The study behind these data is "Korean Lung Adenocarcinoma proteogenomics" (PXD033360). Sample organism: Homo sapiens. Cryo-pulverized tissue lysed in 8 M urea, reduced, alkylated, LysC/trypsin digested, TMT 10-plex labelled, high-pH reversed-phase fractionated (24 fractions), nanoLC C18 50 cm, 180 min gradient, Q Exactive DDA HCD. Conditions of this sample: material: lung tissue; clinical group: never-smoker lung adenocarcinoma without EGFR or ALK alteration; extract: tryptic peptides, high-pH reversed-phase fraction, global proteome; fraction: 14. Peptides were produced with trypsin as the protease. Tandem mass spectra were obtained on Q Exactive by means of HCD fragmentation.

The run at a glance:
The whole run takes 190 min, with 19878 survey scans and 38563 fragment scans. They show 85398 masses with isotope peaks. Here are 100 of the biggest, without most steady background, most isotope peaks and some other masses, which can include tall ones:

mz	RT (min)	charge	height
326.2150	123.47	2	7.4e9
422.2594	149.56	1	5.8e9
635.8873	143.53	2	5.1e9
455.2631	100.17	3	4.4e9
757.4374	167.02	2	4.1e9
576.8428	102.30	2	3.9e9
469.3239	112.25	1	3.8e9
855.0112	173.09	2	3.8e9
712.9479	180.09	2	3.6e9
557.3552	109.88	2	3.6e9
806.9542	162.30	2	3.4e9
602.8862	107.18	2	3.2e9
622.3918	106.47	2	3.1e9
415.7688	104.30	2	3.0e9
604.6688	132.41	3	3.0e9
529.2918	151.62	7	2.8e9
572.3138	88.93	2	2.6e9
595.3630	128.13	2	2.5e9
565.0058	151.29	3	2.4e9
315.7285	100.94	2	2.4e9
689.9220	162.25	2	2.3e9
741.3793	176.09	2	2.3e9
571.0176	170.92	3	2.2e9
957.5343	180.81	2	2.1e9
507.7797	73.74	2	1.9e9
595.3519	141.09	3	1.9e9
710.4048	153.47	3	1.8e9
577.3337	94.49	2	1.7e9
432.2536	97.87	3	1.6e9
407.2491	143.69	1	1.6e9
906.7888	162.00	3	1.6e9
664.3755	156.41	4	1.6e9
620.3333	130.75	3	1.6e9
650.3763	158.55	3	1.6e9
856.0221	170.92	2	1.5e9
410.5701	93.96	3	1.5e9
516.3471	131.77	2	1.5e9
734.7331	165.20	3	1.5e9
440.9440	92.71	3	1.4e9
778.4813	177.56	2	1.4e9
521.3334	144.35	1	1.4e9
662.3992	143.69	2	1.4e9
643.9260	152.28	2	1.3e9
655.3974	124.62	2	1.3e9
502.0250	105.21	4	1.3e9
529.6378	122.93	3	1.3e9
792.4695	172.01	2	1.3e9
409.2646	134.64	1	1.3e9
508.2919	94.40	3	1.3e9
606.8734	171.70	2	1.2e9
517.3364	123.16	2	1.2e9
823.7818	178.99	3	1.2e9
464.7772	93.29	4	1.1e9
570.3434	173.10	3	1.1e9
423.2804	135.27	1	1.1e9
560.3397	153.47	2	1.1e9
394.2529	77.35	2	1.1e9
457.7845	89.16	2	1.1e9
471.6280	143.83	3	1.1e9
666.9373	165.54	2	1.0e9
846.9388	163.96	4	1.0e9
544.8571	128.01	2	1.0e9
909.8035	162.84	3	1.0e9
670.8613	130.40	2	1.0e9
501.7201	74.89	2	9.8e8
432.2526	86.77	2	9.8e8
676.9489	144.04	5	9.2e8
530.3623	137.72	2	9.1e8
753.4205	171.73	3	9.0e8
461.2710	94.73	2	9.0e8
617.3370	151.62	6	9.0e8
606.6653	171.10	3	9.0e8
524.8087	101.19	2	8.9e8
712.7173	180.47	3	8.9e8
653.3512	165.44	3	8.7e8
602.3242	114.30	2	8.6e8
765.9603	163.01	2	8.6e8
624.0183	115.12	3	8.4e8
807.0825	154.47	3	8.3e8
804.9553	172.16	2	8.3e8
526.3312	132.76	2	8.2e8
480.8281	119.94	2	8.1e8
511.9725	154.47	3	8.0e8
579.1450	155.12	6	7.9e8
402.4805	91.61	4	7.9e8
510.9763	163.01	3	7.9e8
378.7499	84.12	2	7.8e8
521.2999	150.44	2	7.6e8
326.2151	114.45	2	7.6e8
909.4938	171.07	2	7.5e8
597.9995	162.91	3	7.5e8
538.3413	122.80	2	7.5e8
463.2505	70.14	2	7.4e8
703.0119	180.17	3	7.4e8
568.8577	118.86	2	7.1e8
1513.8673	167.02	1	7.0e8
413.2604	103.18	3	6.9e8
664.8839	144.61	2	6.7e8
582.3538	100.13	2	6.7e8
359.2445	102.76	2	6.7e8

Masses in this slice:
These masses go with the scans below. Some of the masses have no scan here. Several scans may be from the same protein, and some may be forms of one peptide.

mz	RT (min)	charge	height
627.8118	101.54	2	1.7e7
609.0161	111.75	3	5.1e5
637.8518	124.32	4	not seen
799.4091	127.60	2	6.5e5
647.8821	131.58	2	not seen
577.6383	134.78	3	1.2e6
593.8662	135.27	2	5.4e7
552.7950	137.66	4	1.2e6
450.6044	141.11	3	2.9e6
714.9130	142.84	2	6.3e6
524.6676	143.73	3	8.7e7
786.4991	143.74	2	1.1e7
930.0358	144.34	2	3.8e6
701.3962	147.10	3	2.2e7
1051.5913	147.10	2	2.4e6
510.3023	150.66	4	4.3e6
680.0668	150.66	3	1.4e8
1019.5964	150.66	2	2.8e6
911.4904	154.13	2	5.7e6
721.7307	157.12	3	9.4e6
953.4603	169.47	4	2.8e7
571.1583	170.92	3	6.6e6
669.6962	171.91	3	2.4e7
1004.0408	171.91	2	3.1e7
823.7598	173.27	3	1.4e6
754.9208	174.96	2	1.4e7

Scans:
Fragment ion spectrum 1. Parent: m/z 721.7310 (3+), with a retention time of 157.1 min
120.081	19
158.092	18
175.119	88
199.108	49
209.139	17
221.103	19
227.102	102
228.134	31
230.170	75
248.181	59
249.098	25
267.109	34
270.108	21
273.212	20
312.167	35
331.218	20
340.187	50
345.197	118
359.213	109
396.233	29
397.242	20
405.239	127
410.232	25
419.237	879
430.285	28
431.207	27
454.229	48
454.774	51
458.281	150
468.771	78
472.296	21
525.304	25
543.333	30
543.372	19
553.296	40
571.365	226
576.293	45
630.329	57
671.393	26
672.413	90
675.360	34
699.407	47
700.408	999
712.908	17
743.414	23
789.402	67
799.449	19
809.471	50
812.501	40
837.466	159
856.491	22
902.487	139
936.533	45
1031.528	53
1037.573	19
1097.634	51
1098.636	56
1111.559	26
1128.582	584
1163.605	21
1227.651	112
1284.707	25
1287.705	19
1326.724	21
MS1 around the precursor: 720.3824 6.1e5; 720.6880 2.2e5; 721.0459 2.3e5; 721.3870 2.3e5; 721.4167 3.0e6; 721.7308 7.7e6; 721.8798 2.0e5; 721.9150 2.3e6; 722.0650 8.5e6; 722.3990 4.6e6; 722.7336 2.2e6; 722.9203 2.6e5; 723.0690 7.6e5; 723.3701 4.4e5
Best candidate: (+229.16)-EVLEHVVPELNVQC(+57.02)LR
Chance of being right: 99%
From: Signal-induced proliferation-associated 1-like protein 1 (SIPA1L1, O43166)
Fragment assignments: 175.119 (y1+), 576.293 (y4+), 675.360 (y5+), 789.402 (y6+), 902.487 (y7+), 1031.528 (y8+), 1128.582 (y9+), 1227.651 (y10+), 1326.724 (y11+), 359.213 (b1+), 458.281 (b2+), 571.365 (b3+), 700.408 (b4+), 837.466 (b5+), 419.237 (b5++), 936.533 (b6+), 468.771 (b6++), 158.092 (y1-NH3+), 431.207 (y3-NH3+), 1111.559 (y9-NH3+), 410.232 (b5-H2O++), 331.218 (a1+), 430.285 (a2+), 543.372 (a3+), 672.413 (a4+), 809.471 (a5+), 199.108 (internal-PE-CO), 227.102 (internal-PE), 228.134 (internal-LN), 249.098 (internal-EH-H2O), 267.109 (internal-EH), 340.187 (internal-PEL), 454.229 (internal-PELN), 553.296 (internal-PELNV), 230.170 (cleaved tag)

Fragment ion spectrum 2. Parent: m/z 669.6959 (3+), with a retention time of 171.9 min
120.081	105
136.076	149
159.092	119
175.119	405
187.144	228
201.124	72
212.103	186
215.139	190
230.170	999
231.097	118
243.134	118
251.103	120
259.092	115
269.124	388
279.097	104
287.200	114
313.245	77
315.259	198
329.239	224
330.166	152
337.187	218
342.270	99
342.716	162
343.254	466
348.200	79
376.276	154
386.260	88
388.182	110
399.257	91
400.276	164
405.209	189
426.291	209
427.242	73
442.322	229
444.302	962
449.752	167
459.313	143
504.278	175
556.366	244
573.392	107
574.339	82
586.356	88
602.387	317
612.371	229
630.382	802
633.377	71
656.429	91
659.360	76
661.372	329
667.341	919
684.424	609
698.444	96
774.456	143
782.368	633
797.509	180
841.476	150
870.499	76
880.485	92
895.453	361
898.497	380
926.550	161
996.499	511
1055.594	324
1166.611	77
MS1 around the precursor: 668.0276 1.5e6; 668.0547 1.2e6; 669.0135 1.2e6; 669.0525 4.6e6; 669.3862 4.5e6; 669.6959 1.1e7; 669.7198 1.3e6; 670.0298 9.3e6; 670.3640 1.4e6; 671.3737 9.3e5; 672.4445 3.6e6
Best candidate: (+229.16)-ITWPNGLTLDYVTER
Chance of being right: 99%
From: Prolow-density lipoprotein receptor-related protein 1 (LRP1, Q07954)
Fragment assignments: 175.119 (y1+), 405.209 (y3+), 504.278 (y4+), 667.341 (y5+), 782.368 (y6+), 895.453 (y7+), 996.499 (y8+), 1166.611 (y10+), 343.254 (b1+), 444.302 (b2+), 630.382 (b3+), 841.476 (b5+), 898.497 (b6+), 388.182 (y3-NH3+), 426.291 (b2-H2O+), 612.371 (b3-H2O+), 880.485 (b6-H2O+), 315.259 (a1+), 602.387 (a3+), 870.499 (a6+), 187.144 (internal-LT-CO), 201.124 (internal-VT), 212.103 (internal-PN), 215.139 (internal-LT), 231.097 (internal-TE), 251.103 (internal-DY-CO), 269.124 (internal-PNG), 279.097 (internal-DY), 330.166 (internal-TLD), 136.076 (Imm-Y), 159.092 (Imm-W), 230.170 (cleaved tag)

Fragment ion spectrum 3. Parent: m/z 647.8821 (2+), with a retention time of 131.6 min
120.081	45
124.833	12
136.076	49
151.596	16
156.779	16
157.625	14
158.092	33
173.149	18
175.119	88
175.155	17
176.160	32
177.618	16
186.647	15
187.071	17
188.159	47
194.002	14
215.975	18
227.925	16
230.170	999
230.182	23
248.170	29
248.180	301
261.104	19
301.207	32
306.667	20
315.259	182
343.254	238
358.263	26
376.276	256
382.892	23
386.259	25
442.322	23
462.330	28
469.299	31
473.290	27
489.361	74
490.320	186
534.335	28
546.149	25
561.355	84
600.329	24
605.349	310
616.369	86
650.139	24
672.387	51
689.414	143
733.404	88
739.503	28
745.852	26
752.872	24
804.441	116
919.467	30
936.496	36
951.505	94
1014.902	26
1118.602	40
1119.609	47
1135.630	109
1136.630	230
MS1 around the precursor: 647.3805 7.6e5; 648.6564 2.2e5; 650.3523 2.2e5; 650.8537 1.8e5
Best candidate: no peptide assigned

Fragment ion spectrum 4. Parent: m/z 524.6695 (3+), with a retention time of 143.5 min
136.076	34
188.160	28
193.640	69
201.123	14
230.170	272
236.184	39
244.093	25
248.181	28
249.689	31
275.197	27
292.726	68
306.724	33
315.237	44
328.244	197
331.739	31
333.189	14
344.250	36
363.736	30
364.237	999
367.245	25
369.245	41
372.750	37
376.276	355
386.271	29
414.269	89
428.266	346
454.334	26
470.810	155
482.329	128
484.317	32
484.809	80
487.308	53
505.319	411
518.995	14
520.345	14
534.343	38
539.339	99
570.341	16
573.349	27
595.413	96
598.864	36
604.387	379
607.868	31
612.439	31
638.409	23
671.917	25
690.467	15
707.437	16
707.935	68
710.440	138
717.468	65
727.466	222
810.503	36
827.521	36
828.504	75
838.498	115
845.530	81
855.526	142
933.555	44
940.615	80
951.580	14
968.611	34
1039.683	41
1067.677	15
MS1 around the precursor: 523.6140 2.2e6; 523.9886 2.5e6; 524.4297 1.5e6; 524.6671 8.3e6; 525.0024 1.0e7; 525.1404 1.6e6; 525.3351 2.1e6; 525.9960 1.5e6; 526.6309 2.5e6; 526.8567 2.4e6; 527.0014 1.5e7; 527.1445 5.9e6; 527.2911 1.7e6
Best candidate: (+229.16)-RLLDQIVEK(+229.16)
Chance of being right: 99%
From: Far upstream element-binding protein 1 (FUBP1, Q96AE4)
Fragment assignments: 376.276 (y1+), 505.319 (y2+), 604.387 (y3+), 717.468 (y4+), 845.530 (y5+), 386.271 (b1+), 193.640 (b1++), 612.439 (b3+), 306.724 (b3++), 727.466 (b4+), 364.237 (b4++), 855.526 (b5+), 428.266 (b5++), 968.611 (b6+), 484.809 (b6++), 1067.677 (b7+), 534.343 (b7++), 598.864 (b8++), 487.308 (y2-H2O+), 827.521 (y5-H2O+), 828.504 (y5-NH3+), 482.329 (b2-NH3+), 595.413 (b3-NH3+), 710.440 (b4-NH3+), 838.498 (b5-NH3+), 951.580 (b6-NH3+), 940.615 (a6+), 1039.683 (a7+), 518.995 (precursor-NH3+++), 244.093 (internal-DQ), 230.170 (cleaved tag)

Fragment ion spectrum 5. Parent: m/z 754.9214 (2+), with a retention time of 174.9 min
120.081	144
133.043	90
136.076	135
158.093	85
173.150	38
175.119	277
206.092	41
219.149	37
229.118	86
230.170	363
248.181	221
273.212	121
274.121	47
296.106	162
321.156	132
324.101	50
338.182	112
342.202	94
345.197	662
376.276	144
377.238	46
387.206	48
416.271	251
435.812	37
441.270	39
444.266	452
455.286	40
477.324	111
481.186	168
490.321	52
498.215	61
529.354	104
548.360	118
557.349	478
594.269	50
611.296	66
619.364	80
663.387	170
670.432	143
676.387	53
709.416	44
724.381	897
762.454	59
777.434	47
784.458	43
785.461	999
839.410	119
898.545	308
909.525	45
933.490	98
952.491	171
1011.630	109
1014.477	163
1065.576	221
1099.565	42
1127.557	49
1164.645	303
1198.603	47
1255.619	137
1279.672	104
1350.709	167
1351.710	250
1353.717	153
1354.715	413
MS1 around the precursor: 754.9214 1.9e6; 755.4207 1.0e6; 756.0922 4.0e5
Best candidate: (+229.16)-DVIIDLLC(+57.02)YR
Chance of being right: 99%
From: 2-oxoadipate dehydrogenase complex component E1 (DHTKD1, Q96HY7)
Fragment assignments: 175.119 (y1+), 338.182 (y2+), 498.215 (y3+), 611.296 (y4+), 724.381 (y5+), 839.410 (y6+), 952.491 (y7+), 1065.576 (y8+), 1164.645 (y9+), 345.197 (b1+), 444.266 (b2+), 557.349 (b3+), 670.432 (b4+), 785.461 (b5+), 898.545 (b6+), 1011.630 (b7+), 158.093 (y1-NH3+), 321.156 (y2-NH3+), 481.186 (y3-NH3+), 594.269 (y4-NH3+), 416.271 (a2+), 529.354 (a3+), 229.118 (internal-ID), 274.121 (internal-LC(+57.02)), 296.106 (internal-C(+57.02)Y-CO), 324.101 (internal-C(+57.02)Y), 342.202 (internal-IID), 387.206 (internal-LLC(+57.02)), 441.270 (internal-VIID), 455.286 (internal-IIDL), 133.043 (Imm-C(cam)), 136.076 (Imm-Y), 230.170 (cleaved tag)

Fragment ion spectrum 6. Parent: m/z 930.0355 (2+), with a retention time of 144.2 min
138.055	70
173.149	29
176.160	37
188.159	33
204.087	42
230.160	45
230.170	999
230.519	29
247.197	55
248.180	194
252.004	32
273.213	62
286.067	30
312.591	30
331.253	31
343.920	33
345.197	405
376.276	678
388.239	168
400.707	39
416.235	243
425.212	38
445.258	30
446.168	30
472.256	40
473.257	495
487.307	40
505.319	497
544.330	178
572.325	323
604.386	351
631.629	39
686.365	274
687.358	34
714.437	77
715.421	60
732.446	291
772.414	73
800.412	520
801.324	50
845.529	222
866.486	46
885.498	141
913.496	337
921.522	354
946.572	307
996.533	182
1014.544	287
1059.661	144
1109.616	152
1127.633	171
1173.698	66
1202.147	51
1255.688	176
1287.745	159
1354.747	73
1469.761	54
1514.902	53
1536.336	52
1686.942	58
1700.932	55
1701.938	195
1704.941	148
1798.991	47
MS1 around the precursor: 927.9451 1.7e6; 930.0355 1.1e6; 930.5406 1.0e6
Best candidate: (+229.16)-DAGVNNLTIQVEK(+229.16)
Chance of being right: 99%
From: Proton-coupled zinc antiporter SLC30A5 (SLC30A5, Q8TAD4)
Fragment assignments: 376.276 (y1+), 505.319 (y2+), 604.386 (y3+), 732.446 (y4+), 845.529 (y5+), 946.572 (y6+), 1059.661 (y7+), 1173.698 (y8+), 1287.745 (y9+), 345.197 (b1+), 416.235 (b2+), 473.257 (b3+), 572.325 (b4+), 686.365 (b5+), 800.412 (b6+), 913.496 (b7+), 1014.544 (b8+), 1127.633 (b9+), 1255.688 (b10+), 1354.747 (b11+), 487.307 (y2-H2O+), 714.437 (y4-H2O+), 715.421 (y4-NH3+), 996.533 (b8-H2O+), 1109.616 (b9-H2O+), 388.239 (a2+), 445.258 (a3+), 544.330 (a4+), 772.414 (a6+), 885.498 (a7+), 921.522 (precursor-NH3++), 230.170 (cleaved tag)

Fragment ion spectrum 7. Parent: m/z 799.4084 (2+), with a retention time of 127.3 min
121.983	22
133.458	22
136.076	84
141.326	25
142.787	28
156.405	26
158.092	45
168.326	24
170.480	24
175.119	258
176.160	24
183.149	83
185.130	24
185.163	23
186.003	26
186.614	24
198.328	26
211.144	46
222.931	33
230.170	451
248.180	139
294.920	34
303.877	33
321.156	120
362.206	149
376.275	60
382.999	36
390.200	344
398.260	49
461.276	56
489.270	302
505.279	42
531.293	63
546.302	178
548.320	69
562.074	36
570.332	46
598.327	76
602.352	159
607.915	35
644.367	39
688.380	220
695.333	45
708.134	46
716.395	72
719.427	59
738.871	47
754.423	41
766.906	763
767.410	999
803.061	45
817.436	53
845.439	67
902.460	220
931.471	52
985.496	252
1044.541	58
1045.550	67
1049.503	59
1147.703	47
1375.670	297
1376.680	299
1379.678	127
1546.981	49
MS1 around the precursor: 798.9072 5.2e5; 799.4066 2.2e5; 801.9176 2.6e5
Best candidate: unknown

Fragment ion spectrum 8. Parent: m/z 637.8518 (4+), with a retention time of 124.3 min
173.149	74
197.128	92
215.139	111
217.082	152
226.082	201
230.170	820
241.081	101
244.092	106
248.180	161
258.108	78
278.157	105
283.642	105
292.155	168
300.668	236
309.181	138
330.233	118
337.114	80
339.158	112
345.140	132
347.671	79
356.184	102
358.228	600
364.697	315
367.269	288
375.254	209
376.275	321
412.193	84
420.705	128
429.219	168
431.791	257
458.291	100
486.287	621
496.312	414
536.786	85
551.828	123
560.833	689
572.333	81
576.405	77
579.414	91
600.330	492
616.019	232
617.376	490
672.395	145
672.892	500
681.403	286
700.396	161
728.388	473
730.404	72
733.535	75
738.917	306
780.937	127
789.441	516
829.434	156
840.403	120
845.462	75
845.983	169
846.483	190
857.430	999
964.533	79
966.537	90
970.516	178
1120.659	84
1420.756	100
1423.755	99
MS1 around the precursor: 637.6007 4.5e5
Best candidate: (+229.16)-QQNQEITDQLEEEK(+229.16)K(+229.16) at M+1
Chance of being right: 99%
From: Golgin subfamily A member 2 (GOLGA2, Q08379)
Fragment assignments: 376.275 (y1+), 733.535 (y2+), 367.269 (y2++), 431.791 (y3++), 496.312 (y4++), 1120.659 (y5+), 560.833 (y5++), 617.376 (y6++), 681.403 (y7++), 738.917 (y8++), 789.441 (y9++), 845.983 (y10++), 358.228 (b1+), 486.287 (b2+), 600.330 (b3+), 728.388 (b4+), 857.430 (b5+), 970.516 (b6+), 551.828 (y5-H2O++), 672.395 (y7-H2O++), 672.892 (y7-NH3++), 730.404 (y8-NH3++), 840.403 (b5-NH3+), 330.233 (a1+), 458.291 (a2+), 572.333 (a3+), 700.396 (a4+), 829.434 (a5+), 197.128 (internal-IT-H2O), 215.139 (internal-IT), 217.082 (internal-TD), 244.092 (internal-DQ), 258.108 (internal-QE), 345.140 (internal-TDQ), 230.170 (cleaved tag), 846.483 (y10++ isotope)

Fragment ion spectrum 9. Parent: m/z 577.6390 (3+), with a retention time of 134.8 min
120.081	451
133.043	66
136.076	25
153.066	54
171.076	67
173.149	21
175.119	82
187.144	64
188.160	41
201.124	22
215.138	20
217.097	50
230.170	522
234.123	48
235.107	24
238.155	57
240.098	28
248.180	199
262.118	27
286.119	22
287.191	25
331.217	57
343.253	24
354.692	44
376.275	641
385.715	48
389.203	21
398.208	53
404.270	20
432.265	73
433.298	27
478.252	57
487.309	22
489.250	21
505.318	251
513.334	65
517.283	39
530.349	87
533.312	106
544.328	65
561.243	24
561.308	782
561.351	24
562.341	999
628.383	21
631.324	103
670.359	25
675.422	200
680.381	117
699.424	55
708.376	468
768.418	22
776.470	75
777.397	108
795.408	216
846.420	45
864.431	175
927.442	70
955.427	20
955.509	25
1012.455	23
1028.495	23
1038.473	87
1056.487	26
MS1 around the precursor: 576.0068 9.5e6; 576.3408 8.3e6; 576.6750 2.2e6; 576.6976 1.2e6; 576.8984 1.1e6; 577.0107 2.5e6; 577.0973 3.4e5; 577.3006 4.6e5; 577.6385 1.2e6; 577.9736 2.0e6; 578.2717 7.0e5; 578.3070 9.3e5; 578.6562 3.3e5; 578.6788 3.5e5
Best candidate: (+229.16)-TTQ(+0.98)FSC(+57.02)TLGEK(+229.16)
Chance of being right: 99%
From: Fatty acid-binding protein 5 (FABP5, Q01469)
Fragment assignments: 376.275 (y1+), 505.318 (y2+), 562.341 (y3+), 675.422 (y4+), 776.470 (y5+), 331.217 (b1+), 432.265 (b2+), 561.308 (b3+), 708.376 (b4+), 795.408 (b5+), 1056.487 (b7+), 487.309 (y2-H2O+), 544.328 (y3-H2O+), 777.397 (b5-H2O+), 1038.473 (b7-H2O+), 404.270 (a2+), 533.312 (a3+), 680.381 (a4+), 1028.495 (a7+), 187.144 (internal-TL-CO), 215.138 (internal-TL), 217.097 (internal-FS-H2O), 235.107 (internal-FS), 120.081 (Imm-F), 133.043 (Imm-C(cam)), 230.170 (cleaved tag)

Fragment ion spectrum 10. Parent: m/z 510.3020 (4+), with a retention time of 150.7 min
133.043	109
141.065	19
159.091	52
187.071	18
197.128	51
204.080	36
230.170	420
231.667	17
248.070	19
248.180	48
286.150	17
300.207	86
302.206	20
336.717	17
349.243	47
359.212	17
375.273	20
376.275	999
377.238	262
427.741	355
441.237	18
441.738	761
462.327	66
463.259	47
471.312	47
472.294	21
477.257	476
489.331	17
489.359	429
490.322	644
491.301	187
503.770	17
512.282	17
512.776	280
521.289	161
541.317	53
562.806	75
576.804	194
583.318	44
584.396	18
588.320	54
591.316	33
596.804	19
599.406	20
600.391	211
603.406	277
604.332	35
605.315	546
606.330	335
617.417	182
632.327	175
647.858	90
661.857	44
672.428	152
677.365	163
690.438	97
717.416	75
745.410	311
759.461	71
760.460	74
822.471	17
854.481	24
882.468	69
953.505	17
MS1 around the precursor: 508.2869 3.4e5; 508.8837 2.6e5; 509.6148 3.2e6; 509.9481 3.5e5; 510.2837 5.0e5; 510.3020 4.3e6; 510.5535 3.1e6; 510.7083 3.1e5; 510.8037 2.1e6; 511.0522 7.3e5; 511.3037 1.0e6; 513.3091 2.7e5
Best candidate: (+229.16)-ELC(+57.02)LHAAQGLVQLK(+229.16)
Chance of being right: 99%
From: Polypeptide N-acetylgalactosaminyltransferase 3 (GALNT3, Q14435)
Fragment assignments: 376.275 (y1+), 489.359 (y2+), 617.417 (y3+), 359.212 (b1+), 472.294 (b2+), 632.327 (b3+), 745.410 (b4+), 882.468 (b5+), 441.738 (b5++), 953.505 (b6+), 477.257 (b6++), 512.776 (b7++), 576.804 (b8++), 605.315 (b9++), 661.857 (b10++), 599.406 (y3-H2O+), 600.391 (y3-NH3+), 503.770 (b7-H2O++), 596.804 (b9-NH3++), 604.332 (a3+), 717.416 (a4+), 133.043 (Imm-C(cam)), 230.170 (cleaved tag)
Probably co-isolated: (+229.16)-FILSC(+57.02)ADDK(+229.16), 3+, precursor 509.61. Ions: 490.322 (b2+), 491.301 (y2+), 603.406 (b3+), 606.330 (y3+), 677.365 (y4+), 690.438 (b4+)

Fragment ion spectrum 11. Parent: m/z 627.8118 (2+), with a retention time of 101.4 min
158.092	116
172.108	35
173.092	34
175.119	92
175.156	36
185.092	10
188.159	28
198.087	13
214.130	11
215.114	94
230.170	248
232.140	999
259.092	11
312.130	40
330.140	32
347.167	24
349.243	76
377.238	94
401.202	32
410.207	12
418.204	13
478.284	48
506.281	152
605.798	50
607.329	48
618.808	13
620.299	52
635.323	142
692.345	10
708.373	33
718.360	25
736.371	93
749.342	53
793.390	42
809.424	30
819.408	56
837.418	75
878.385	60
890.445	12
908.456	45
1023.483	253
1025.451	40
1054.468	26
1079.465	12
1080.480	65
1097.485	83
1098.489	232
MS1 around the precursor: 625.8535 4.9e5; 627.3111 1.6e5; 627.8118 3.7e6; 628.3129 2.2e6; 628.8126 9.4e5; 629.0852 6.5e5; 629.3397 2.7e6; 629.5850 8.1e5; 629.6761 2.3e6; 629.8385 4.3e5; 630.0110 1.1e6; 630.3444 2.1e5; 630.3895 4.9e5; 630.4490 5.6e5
Best candidate: (+229.16)-FEETTADGR
Chance of being right: 99%
From: Fatty acid-binding protein 5 (FABP5, Q01469)
Fragment assignments: 175.119 (y1+), 232.140 (y2+), 347.167 (y3+), 418.204 (y4+), 620.299 (y6+), 749.342 (y7+), 878.385 (y8+), 377.238 (b1+), 506.281 (b2+), 635.323 (b3+), 736.371 (b4+), 837.418 (b5+), 908.456 (b6+), 1023.483 (b7+), 158.092 (y1-NH3+), 214.130 (y2-H2O+), 215.114 (y2-NH3+), 330.140 (y3-NH3+), 718.360 (b4-H2O+), 819.408 (b5-H2O+), 890.445 (b6-H2O+), 349.243 (a1+), 478.284 (a2+), 607.329 (a3+), 708.373 (a4+), 809.424 (a5+), 618.808 (precursor-H2O++), 173.092 (internal-TA), 259.092 (internal-EE), 230.170 (cleaved tag)

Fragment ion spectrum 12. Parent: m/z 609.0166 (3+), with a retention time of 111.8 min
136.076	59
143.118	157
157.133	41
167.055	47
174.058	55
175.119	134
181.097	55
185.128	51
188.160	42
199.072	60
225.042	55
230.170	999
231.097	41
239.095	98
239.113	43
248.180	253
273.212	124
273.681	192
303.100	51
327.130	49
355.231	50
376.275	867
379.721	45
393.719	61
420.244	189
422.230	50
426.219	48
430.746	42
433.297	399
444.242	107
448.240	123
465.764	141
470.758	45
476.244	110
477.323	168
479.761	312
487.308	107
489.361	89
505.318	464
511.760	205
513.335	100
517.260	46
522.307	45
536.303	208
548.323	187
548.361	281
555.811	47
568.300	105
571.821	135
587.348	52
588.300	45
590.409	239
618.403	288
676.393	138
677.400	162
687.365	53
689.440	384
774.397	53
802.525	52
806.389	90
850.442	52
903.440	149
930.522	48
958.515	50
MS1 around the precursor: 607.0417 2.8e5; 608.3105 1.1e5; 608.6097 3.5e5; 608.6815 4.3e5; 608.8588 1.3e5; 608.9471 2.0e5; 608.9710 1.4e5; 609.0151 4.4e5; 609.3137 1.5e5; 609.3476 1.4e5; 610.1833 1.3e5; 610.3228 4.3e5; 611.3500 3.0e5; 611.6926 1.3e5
Best candidate: (+229.16)-RTSM(+15.99)ETALALEK(+229.16) at M+1
Chance of being right: 99%
From: F-box only protein 22 (FBXO22, Q8NEZ5)
Fragment assignments: 376.275 (y1+), 505.318 (y2+), 618.403 (y3+), 689.440 (y4+), 802.525 (y5+), 476.244 (b6++), 511.760 (b7++), 568.300 (b8++), 487.308 (y2-H2O+), 958.515 (b7-CH4SO+), 587.348 (precursor-CH4SO+++), 230.170 (cleaved tag)

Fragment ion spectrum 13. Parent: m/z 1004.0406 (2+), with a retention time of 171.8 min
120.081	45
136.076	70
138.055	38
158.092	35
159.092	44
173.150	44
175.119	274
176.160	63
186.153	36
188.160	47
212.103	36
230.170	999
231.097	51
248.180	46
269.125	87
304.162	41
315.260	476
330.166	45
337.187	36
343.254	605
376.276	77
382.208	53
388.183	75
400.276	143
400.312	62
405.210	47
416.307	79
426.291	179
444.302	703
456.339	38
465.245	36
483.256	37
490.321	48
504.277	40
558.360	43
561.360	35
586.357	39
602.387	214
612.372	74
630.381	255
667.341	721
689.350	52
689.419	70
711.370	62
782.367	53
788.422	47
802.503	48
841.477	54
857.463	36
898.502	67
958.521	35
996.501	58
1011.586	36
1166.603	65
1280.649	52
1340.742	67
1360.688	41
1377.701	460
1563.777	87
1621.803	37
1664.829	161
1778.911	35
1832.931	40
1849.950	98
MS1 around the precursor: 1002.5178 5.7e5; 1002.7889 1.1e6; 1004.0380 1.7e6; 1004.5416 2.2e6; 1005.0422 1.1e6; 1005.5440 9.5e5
Same neutral mass as scan 2, in a different charge state and at about the same time. Shared peaks include that scan's b6+, y1+, y3+, y4+, y5+, y6+, y8+ and y10+.
Best candidate: (+229.16)-ITWPNGLTLDYVTER
Chance of being right: 99%
From: Prolow-density lipoprotein receptor-related protein 1 (LRP1, Q07954)
Fragment assignments: 175.119 (y1+), 304.162 (y2+), 405.210 (y3+), 504.277 (y4+), 667.341 (y5+), 782.367 (y6+), 996.501 (y8+), 1166.603 (y10+), 1280.649 (y11+), 1377.701 (y12+), 689.350 (y12++), 1563.777 (y13+), 1664.829 (y14+), 343.254 (b1+), 444.302 (b2+), 630.381 (b3+), 841.477 (b5+), 898.502 (b6+), 1011.586 (b7+), 1340.742 (b10+), 158.092 (y1-NH3+), 388.183 (y3-NH3+), 426.291 (b2-H2O+), 612.372 (b3-H2O+), 315.260 (a1+), 416.307 (a2+), 602.387 (a3+), 212.103 (internal-PN), 231.097 (internal-TE), 269.125 (internal-PNG), 330.166 (internal-TLD), 382.208 (internal-PNGL), 483.256 (internal-PNGLT), 136.076 (Imm-Y), 159.092 (Imm-W), 230.170 (cleaved tag)

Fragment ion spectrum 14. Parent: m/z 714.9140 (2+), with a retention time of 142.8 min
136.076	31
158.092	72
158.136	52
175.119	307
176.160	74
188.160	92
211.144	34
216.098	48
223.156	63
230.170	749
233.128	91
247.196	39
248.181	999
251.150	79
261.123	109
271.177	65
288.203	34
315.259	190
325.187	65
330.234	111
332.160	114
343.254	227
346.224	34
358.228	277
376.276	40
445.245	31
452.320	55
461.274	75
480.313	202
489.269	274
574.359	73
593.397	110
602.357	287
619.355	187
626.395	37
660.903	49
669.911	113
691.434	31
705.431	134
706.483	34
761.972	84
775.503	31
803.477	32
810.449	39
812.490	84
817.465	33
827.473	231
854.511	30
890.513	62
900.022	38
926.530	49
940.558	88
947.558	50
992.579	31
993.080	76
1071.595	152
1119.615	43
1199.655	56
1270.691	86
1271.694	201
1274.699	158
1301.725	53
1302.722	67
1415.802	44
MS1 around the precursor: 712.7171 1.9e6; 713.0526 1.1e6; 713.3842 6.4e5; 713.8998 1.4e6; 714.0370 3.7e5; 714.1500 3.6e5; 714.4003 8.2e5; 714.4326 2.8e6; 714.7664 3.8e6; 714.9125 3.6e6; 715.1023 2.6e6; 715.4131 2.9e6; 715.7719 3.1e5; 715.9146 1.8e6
Best candidate: (+229.16)-QMLPLNTNIR
Chance of being right: 99%
From: Exportin-1 (XPO1, O14980)
Fragment assignments: 175.119 (y1+), 288.203 (y2+), 827.473 (y7+), 940.558 (y8+), 1071.595 (y9+), 358.228 (b1+), 489.269 (b2+), 602.357 (b3+), 812.490 (b5+), 926.530 (b6+), 158.092 (y1-NH3+), 271.177 (y2-NH3+), 810.449 (y7-NH3+), 330.234 (a1+), 461.274 (a2+), 574.359 (a3+), 325.187 (internal-PLN), 230.170 (cleaved tag)

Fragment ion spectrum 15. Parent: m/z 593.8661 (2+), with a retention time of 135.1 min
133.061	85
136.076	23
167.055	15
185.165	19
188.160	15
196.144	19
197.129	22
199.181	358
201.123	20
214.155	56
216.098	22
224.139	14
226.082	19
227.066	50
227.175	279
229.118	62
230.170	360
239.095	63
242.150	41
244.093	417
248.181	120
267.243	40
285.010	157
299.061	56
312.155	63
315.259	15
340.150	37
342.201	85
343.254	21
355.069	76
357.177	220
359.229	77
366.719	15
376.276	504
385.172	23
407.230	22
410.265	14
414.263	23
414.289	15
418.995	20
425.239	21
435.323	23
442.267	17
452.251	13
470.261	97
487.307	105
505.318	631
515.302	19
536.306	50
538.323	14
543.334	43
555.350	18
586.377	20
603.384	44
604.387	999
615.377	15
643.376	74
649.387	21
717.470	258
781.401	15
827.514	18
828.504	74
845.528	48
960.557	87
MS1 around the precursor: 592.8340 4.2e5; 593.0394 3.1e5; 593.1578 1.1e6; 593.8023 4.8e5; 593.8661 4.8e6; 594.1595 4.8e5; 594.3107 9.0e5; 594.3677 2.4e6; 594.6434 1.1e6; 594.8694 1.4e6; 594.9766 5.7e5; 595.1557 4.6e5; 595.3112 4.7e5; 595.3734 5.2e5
Against scan 4, this peptide measures about 385.27 Da lighter. Shared peaks include scan 4's y1+, y2+, y3+, y4+ and y5+. Moved by the same mass: that scan's b3+ to 227.175 (b2+ here), b4+ to 342.201 (b3+ here), b5+ to 470.261 (b4+ here).
Best candidate: LLDQIVEK(+229.16)
Chance of being right: 99%
From: Far upstream element-binding protein 1 (FUBP1, Q96AE4)
Fragment assignments: 376.276 (y1+), 505.318 (y2+), 604.387 (y3+), 717.470 (y4+), 845.528 (y5+), 960.557 (y6+), 227.175 (b2+), 342.201 (b3+), 470.261 (b4+), 487.307 (y2-H2O+), 586.377 (y3-H2O+), 827.514 (y5-H2O+), 828.504 (y5-NH3+), 414.263 (y5-H2O++), 452.251 (b4-H2O+), 199.181 (a2+), 442.267 (a4+), 201.123 (internal-LD-CO), 214.155 (internal-QI-CO), 216.098 (internal-DQ-CO), 229.118 (internal-LD), 242.150 (internal-QI), 244.093 (internal-DQ), 357.177 (internal-LDQ), 230.170 (cleaved tag)

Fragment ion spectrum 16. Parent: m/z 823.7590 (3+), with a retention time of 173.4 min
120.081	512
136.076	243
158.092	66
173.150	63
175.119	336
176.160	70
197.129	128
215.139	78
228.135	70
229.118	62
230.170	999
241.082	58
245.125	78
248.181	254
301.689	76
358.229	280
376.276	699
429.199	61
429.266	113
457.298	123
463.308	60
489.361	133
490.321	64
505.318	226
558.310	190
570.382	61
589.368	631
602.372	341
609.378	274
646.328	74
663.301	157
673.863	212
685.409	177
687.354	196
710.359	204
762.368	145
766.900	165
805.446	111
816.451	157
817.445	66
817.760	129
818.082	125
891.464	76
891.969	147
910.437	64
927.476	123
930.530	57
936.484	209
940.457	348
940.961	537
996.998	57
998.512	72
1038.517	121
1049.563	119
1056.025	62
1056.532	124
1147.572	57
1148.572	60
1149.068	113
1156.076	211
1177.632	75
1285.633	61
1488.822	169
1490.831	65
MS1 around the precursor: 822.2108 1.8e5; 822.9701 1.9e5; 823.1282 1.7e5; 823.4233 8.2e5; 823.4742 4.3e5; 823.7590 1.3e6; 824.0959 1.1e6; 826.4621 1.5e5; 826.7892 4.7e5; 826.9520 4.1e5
Best candidate: (+229.16)-QAEETRAFEQLMTDLTLSR at M+1
Chance of being right: 99%
From: CREB-regulated transcription coactivator 3 (CRTC3, Q6UUV7)
Fragment assignments: 175.119 (y1+), 589.368 (y5+), 805.446 (y7+), 936.484 (y8+), 1049.563 (y9+), 1177.632 (y10+), 891.464 (y15++), 1056.025 (y18++), 358.229 (b1+), 429.266 (b2+), 558.310 (b3+), 687.354 (b4+), 646.328 (b9++), 710.359 (b10++), 766.900 (b11++), 940.457 (b14++), 996.998 (b15++), 1147.572 (b18++), 158.092 (y1-NH3+), 245.125 (y2-NH3+), 927.476 (b6-NH3+), 998.512 (b7-NH3+), 1038.517 (b16-H2O++), 817.760 (precursor-NH3+++), 120.081 (Imm-F), 230.170 (cleaved tag), 891.969 (y15++ isotope), 940.961 (b14++ isotope), 1056.532 (y18++ isotope)

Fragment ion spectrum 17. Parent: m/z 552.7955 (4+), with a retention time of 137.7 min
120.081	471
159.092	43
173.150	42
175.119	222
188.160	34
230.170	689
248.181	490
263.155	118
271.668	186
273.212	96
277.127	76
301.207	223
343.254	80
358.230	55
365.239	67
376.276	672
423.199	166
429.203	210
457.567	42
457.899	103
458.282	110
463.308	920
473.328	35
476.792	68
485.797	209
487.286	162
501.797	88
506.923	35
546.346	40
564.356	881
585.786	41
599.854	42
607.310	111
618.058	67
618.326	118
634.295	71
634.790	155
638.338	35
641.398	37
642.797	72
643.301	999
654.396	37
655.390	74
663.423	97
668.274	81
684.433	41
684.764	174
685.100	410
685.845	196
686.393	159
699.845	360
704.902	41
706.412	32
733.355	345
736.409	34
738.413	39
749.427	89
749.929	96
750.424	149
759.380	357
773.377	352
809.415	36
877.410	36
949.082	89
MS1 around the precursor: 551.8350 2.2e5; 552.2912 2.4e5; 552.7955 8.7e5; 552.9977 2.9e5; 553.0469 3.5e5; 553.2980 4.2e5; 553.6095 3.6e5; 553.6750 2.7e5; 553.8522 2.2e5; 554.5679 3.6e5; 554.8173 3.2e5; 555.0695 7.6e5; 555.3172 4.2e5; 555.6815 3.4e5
Best candidate: (+229.16)-AWMDGSHRDIFVTSK(+229.16)
Chance of being right: 99%
From: Prolow-density lipoprotein receptor-related protein 1 (LRP1, Q07954)
Fragment assignments: 376.276 (y1+), 463.308 (y2+), 564.356 (y3+), 663.423 (y4+), 738.413 (y11++), 301.207 (b1+), 487.286 (b2+), 618.326 (b3+), 733.355 (b4+), 877.410 (b6+), 585.786 (b8++), 643.301 (b9++), 429.203 (b9+++), 699.845 (b10++), 773.377 (b11++), 546.346 (y3-H2O+), 634.295 (b9-H2O++), 634.790 (b9-NH3++), 273.212 (a1+), 120.081 (Imm-F), 159.092 (Imm-W), 230.170 (cleaved tag)

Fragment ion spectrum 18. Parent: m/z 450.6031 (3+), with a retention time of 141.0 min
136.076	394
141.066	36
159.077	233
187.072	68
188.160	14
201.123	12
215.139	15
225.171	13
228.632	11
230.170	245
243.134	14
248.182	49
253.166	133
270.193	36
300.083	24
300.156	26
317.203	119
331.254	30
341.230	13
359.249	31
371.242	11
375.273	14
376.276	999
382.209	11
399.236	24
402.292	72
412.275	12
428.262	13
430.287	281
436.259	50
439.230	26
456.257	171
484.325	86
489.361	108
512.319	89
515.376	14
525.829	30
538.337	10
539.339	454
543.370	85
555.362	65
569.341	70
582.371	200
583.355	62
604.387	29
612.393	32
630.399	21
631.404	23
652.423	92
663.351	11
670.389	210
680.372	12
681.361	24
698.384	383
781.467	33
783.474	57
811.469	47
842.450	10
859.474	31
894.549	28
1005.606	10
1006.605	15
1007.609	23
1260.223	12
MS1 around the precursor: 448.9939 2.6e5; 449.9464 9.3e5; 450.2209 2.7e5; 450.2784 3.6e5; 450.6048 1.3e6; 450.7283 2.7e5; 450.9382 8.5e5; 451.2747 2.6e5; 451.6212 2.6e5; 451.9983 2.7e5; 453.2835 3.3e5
Best candidate: DALRLELYK(+229.16)
Chance of being right: 99%
From: Golgin subfamily A member 2 (GOLGA2, Q08379)
Fragment assignments: 376.276 (y1+), 539.339 (y2+), 652.423 (y3+), 781.467 (y4+), 894.549 (y5+), 525.829 (y6++), 582.371 (y7++), 187.072 (b2+), 300.156 (b3+), 456.257 (b4+), 228.632 (b4++), 569.341 (b5+), 698.384 (b6+), 811.469 (b7+), 359.249 (y1-NH3+), 439.230 (b4-NH3+), 680.372 (b6-H2O+), 681.361 (b6-NH3+), 159.077 (a2+), 428.262 (a4+), 670.389 (a6+), 783.474 (a7+), 215.139 (internal-LE-CO), 243.134 (internal-LE), 270.193 (internal-LR), 341.230 (internal-ALR), 399.236 (internal-RLE), 512.319 (internal-LRLE), 136.076 (Imm-Y), 230.170 (cleaved tag)

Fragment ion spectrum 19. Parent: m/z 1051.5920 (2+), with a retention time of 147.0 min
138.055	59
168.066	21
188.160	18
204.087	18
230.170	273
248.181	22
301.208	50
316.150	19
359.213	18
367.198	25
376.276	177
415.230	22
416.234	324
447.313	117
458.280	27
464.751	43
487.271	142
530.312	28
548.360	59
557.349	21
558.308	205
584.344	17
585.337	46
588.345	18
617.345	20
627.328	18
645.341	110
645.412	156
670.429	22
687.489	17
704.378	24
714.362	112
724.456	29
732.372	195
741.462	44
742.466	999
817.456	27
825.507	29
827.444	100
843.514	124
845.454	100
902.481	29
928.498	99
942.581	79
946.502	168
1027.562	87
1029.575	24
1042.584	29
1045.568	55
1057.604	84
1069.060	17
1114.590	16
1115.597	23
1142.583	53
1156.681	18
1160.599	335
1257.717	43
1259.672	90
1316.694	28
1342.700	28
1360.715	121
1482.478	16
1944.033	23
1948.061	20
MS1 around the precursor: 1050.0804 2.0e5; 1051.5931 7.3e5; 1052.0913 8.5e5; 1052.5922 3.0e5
Best candidate: (+229.16)-ADAASSLTVDVTPPTAK(+229.16)
Chance of being right: 99%
From: Golgi reassembly-stacking protein 2 (GORASP2, Q9H8Y8)
Fragment assignments: 376.276 (y1+), 447.313 (y2+), 548.360 (y3+), 645.412 (y4+), 742.466 (y5+), 843.514 (y6+), 942.581 (y7+), 1057.604 (y8+), 1156.681 (y9+), 1257.717 (y10+), 301.208 (b1+), 416.234 (b2+), 487.271 (b3+), 558.308 (b4+), 645.341 (b5+), 732.372 (b6+), 845.454 (b7+), 946.502 (b8+), 1045.568 (b9+), 1160.599 (b10+), 1259.672 (b11+), 1360.715 (b12+), 724.456 (y5-H2O+), 825.507 (y6-H2O+), 627.328 (b5-H2O+), 714.362 (b6-H2O+), 827.444 (b7-H2O+), 928.498 (b8-H2O+), 1027.562 (b9-H2O+), 1142.583 (b10-H2O+), 1342.700 (b12-H2O+), 530.312 (a4+), 617.345 (a5+), 704.378 (a6+), 817.456 (a7+), 1042.584 (precursor-H2O++), 316.150 (internal-TVD), 367.198 (internal-PPTA), 230.170 (cleaved tag)

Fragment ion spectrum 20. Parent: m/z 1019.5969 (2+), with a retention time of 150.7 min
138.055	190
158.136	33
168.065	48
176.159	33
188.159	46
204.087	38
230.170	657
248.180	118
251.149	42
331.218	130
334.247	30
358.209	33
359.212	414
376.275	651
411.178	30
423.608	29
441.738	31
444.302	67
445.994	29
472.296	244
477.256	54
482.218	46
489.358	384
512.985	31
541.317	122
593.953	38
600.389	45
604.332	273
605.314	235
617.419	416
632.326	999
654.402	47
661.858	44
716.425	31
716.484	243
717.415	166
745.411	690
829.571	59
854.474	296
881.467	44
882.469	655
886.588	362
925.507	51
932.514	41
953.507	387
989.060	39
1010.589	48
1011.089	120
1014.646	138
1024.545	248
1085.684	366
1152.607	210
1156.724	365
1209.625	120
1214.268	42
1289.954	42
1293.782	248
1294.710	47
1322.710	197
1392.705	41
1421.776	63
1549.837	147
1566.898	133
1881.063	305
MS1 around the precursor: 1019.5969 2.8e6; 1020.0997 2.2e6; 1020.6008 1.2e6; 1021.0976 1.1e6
The same neutral mass as scan 10, in a different charge state and at about the same time. Shared peaks include that scan's b4+, b5+, b6+, b9++, b10++, y1+, y2+ and y3+.
Best candidate: (+229.16)-ELC(+57.02)LHAAQGLVQLK(+229.16)
Chance of being right: 99%
From: Polypeptide N-acetylgalactosaminyltransferase 3 (GALNT3, Q14435)
Fragment assignments: 376.275 (y1+), 489.358 (y2+), 617.419 (y3+), 716.484 (y4+), 829.571 (y5+), 886.588 (y6+), 1014.646 (y7+), 1085.684 (y8+), 1156.724 (y9+), 1293.782 (y10+), 1566.898 (y12+), 359.212 (b1+), 472.296 (b2+), 632.326 (b3+), 745.411 (b4+), 882.469 (b5+), 953.507 (b6+), 1024.545 (b7+), 1152.607 (b8+), 1209.625 (b9+), 605.314 (b9++), 1322.710 (b10+), 661.858 (b10++), 1421.776 (b11+), 1549.837 (b12+), 600.389 (y3-NH3+), 331.218 (a1+), 444.302 (a2+), 604.332 (a3+), 717.415 (a4+), 854.474 (a5+), 925.507 (a6+), 1294.710 (a10+), 1010.589 (precursor-H2O++), 1011.089 (precursor-NH3++), 251.149 (internal-LH), 411.178 (internal-C(+57.02)LH), 482.218 (internal-C(+57.02)LHA), 230.170 (cleaved tag)

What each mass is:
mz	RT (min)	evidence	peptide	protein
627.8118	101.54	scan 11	(+229.16)-FEETTADGR	FABP5
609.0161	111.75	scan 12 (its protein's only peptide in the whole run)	(+229.16)-RTSM(+15.99)ETALALEK(+229.16) at M+1	FBXO22 (rests on one peptide)
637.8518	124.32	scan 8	(+229.16)-QQNQEITDQLEEEK(+229.16)K(+229.16) at M+1	GOLGA2
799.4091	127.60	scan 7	no label	-
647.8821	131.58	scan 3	no label	-
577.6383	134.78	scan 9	(+229.16)-TTQ(+0.98)FSC(+57.02)TLGEK(+229.16)	FABP5
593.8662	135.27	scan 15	LLDQIVEK(+229.16)	FUBP1
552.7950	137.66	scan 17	(+229.16)-AWMDGSHRDIFVTSK(+229.16)	LRP1
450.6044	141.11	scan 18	DALRLELYK(+229.16)	GOLGA2
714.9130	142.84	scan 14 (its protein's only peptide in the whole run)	(+229.16)-QMLPLNTNIR	XPO1 (rests on one peptide)
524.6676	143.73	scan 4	(+229.16)-RLLDQIVEK(+229.16)	FUBP1
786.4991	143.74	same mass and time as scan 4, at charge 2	(+229.16)-RLLDQIVEK(+229.16)	FUBP1
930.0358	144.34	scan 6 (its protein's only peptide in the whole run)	(+229.16)-DAGVNNLTIQVEK(+229.16)	SLC30A5 (rests on one peptide)
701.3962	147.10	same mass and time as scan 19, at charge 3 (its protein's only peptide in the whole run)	(+229.16)-ADAASSLTVDVTPPTAK(+229.16)	GORASP2 (rests on one peptide)
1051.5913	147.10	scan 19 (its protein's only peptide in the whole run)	(+229.16)-ADAASSLTVDVTPPTAK(+229.16)	GORASP2 (rests on one peptide)
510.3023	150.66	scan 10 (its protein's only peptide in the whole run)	(+229.16)-ELC(+57.02)LHAAQGLVQLK(+229.16)	GALNT3 (rests on one peptide)
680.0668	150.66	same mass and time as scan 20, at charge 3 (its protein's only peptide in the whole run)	(+229.16)-ELC(+57.02)LHAAQGLVQLK(+229.16)	GALNT3 (rests on one peptide)
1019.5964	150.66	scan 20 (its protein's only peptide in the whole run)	(+229.16)-ELC(+57.02)LHAAQGLVQLK(+229.16)	GALNT3 (rests on one peptide)
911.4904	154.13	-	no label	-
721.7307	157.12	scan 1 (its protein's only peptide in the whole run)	(+229.16)-EVLEHVVPELNVQC(+57.02)LR	SIPA1L1 (rests on one peptide)
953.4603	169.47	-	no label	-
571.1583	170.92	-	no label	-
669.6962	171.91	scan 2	(+229.16)-ITWPNGLTLDYVTER	LRP1
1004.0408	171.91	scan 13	(+229.16)-ITWPNGLTLDYVTER	LRP1
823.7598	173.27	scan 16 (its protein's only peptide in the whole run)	(+229.16)-QAEETRAFEQLMTDLTLSR at M+1	CRTC3 (rests on one peptide)
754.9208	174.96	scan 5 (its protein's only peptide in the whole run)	(+229.16)-DVIIDLLC(+57.02)YR	DHTKD1 (rests on one peptide)

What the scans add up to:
- Scans 2, 13 and 17: 2 peptides of Prolow-density lipoprotein receptor-related protein 1 (LRP1, Q07954). These scans cover residues 682-696 and 3188-3202 of its 4544 residues.
- Scans 4 and 15: 2 peptides of Far upstream element-binding protein 1 (FUBP1, Q96AE4). These scans cover residues 162-170 of its 644 residues.
- Scans 8 and 18: 2 peptides of Golgin subfamily A member 2 (GOLGA2, Q08379). These scans cover residues 189-203 and 294-302 of its 1002 residues.
- Scans 9 and 11: 2 peptides of Fatty acid-binding protein 5 (FABP5, Q01469). These scans cover residues 62-81 of its 135 residues.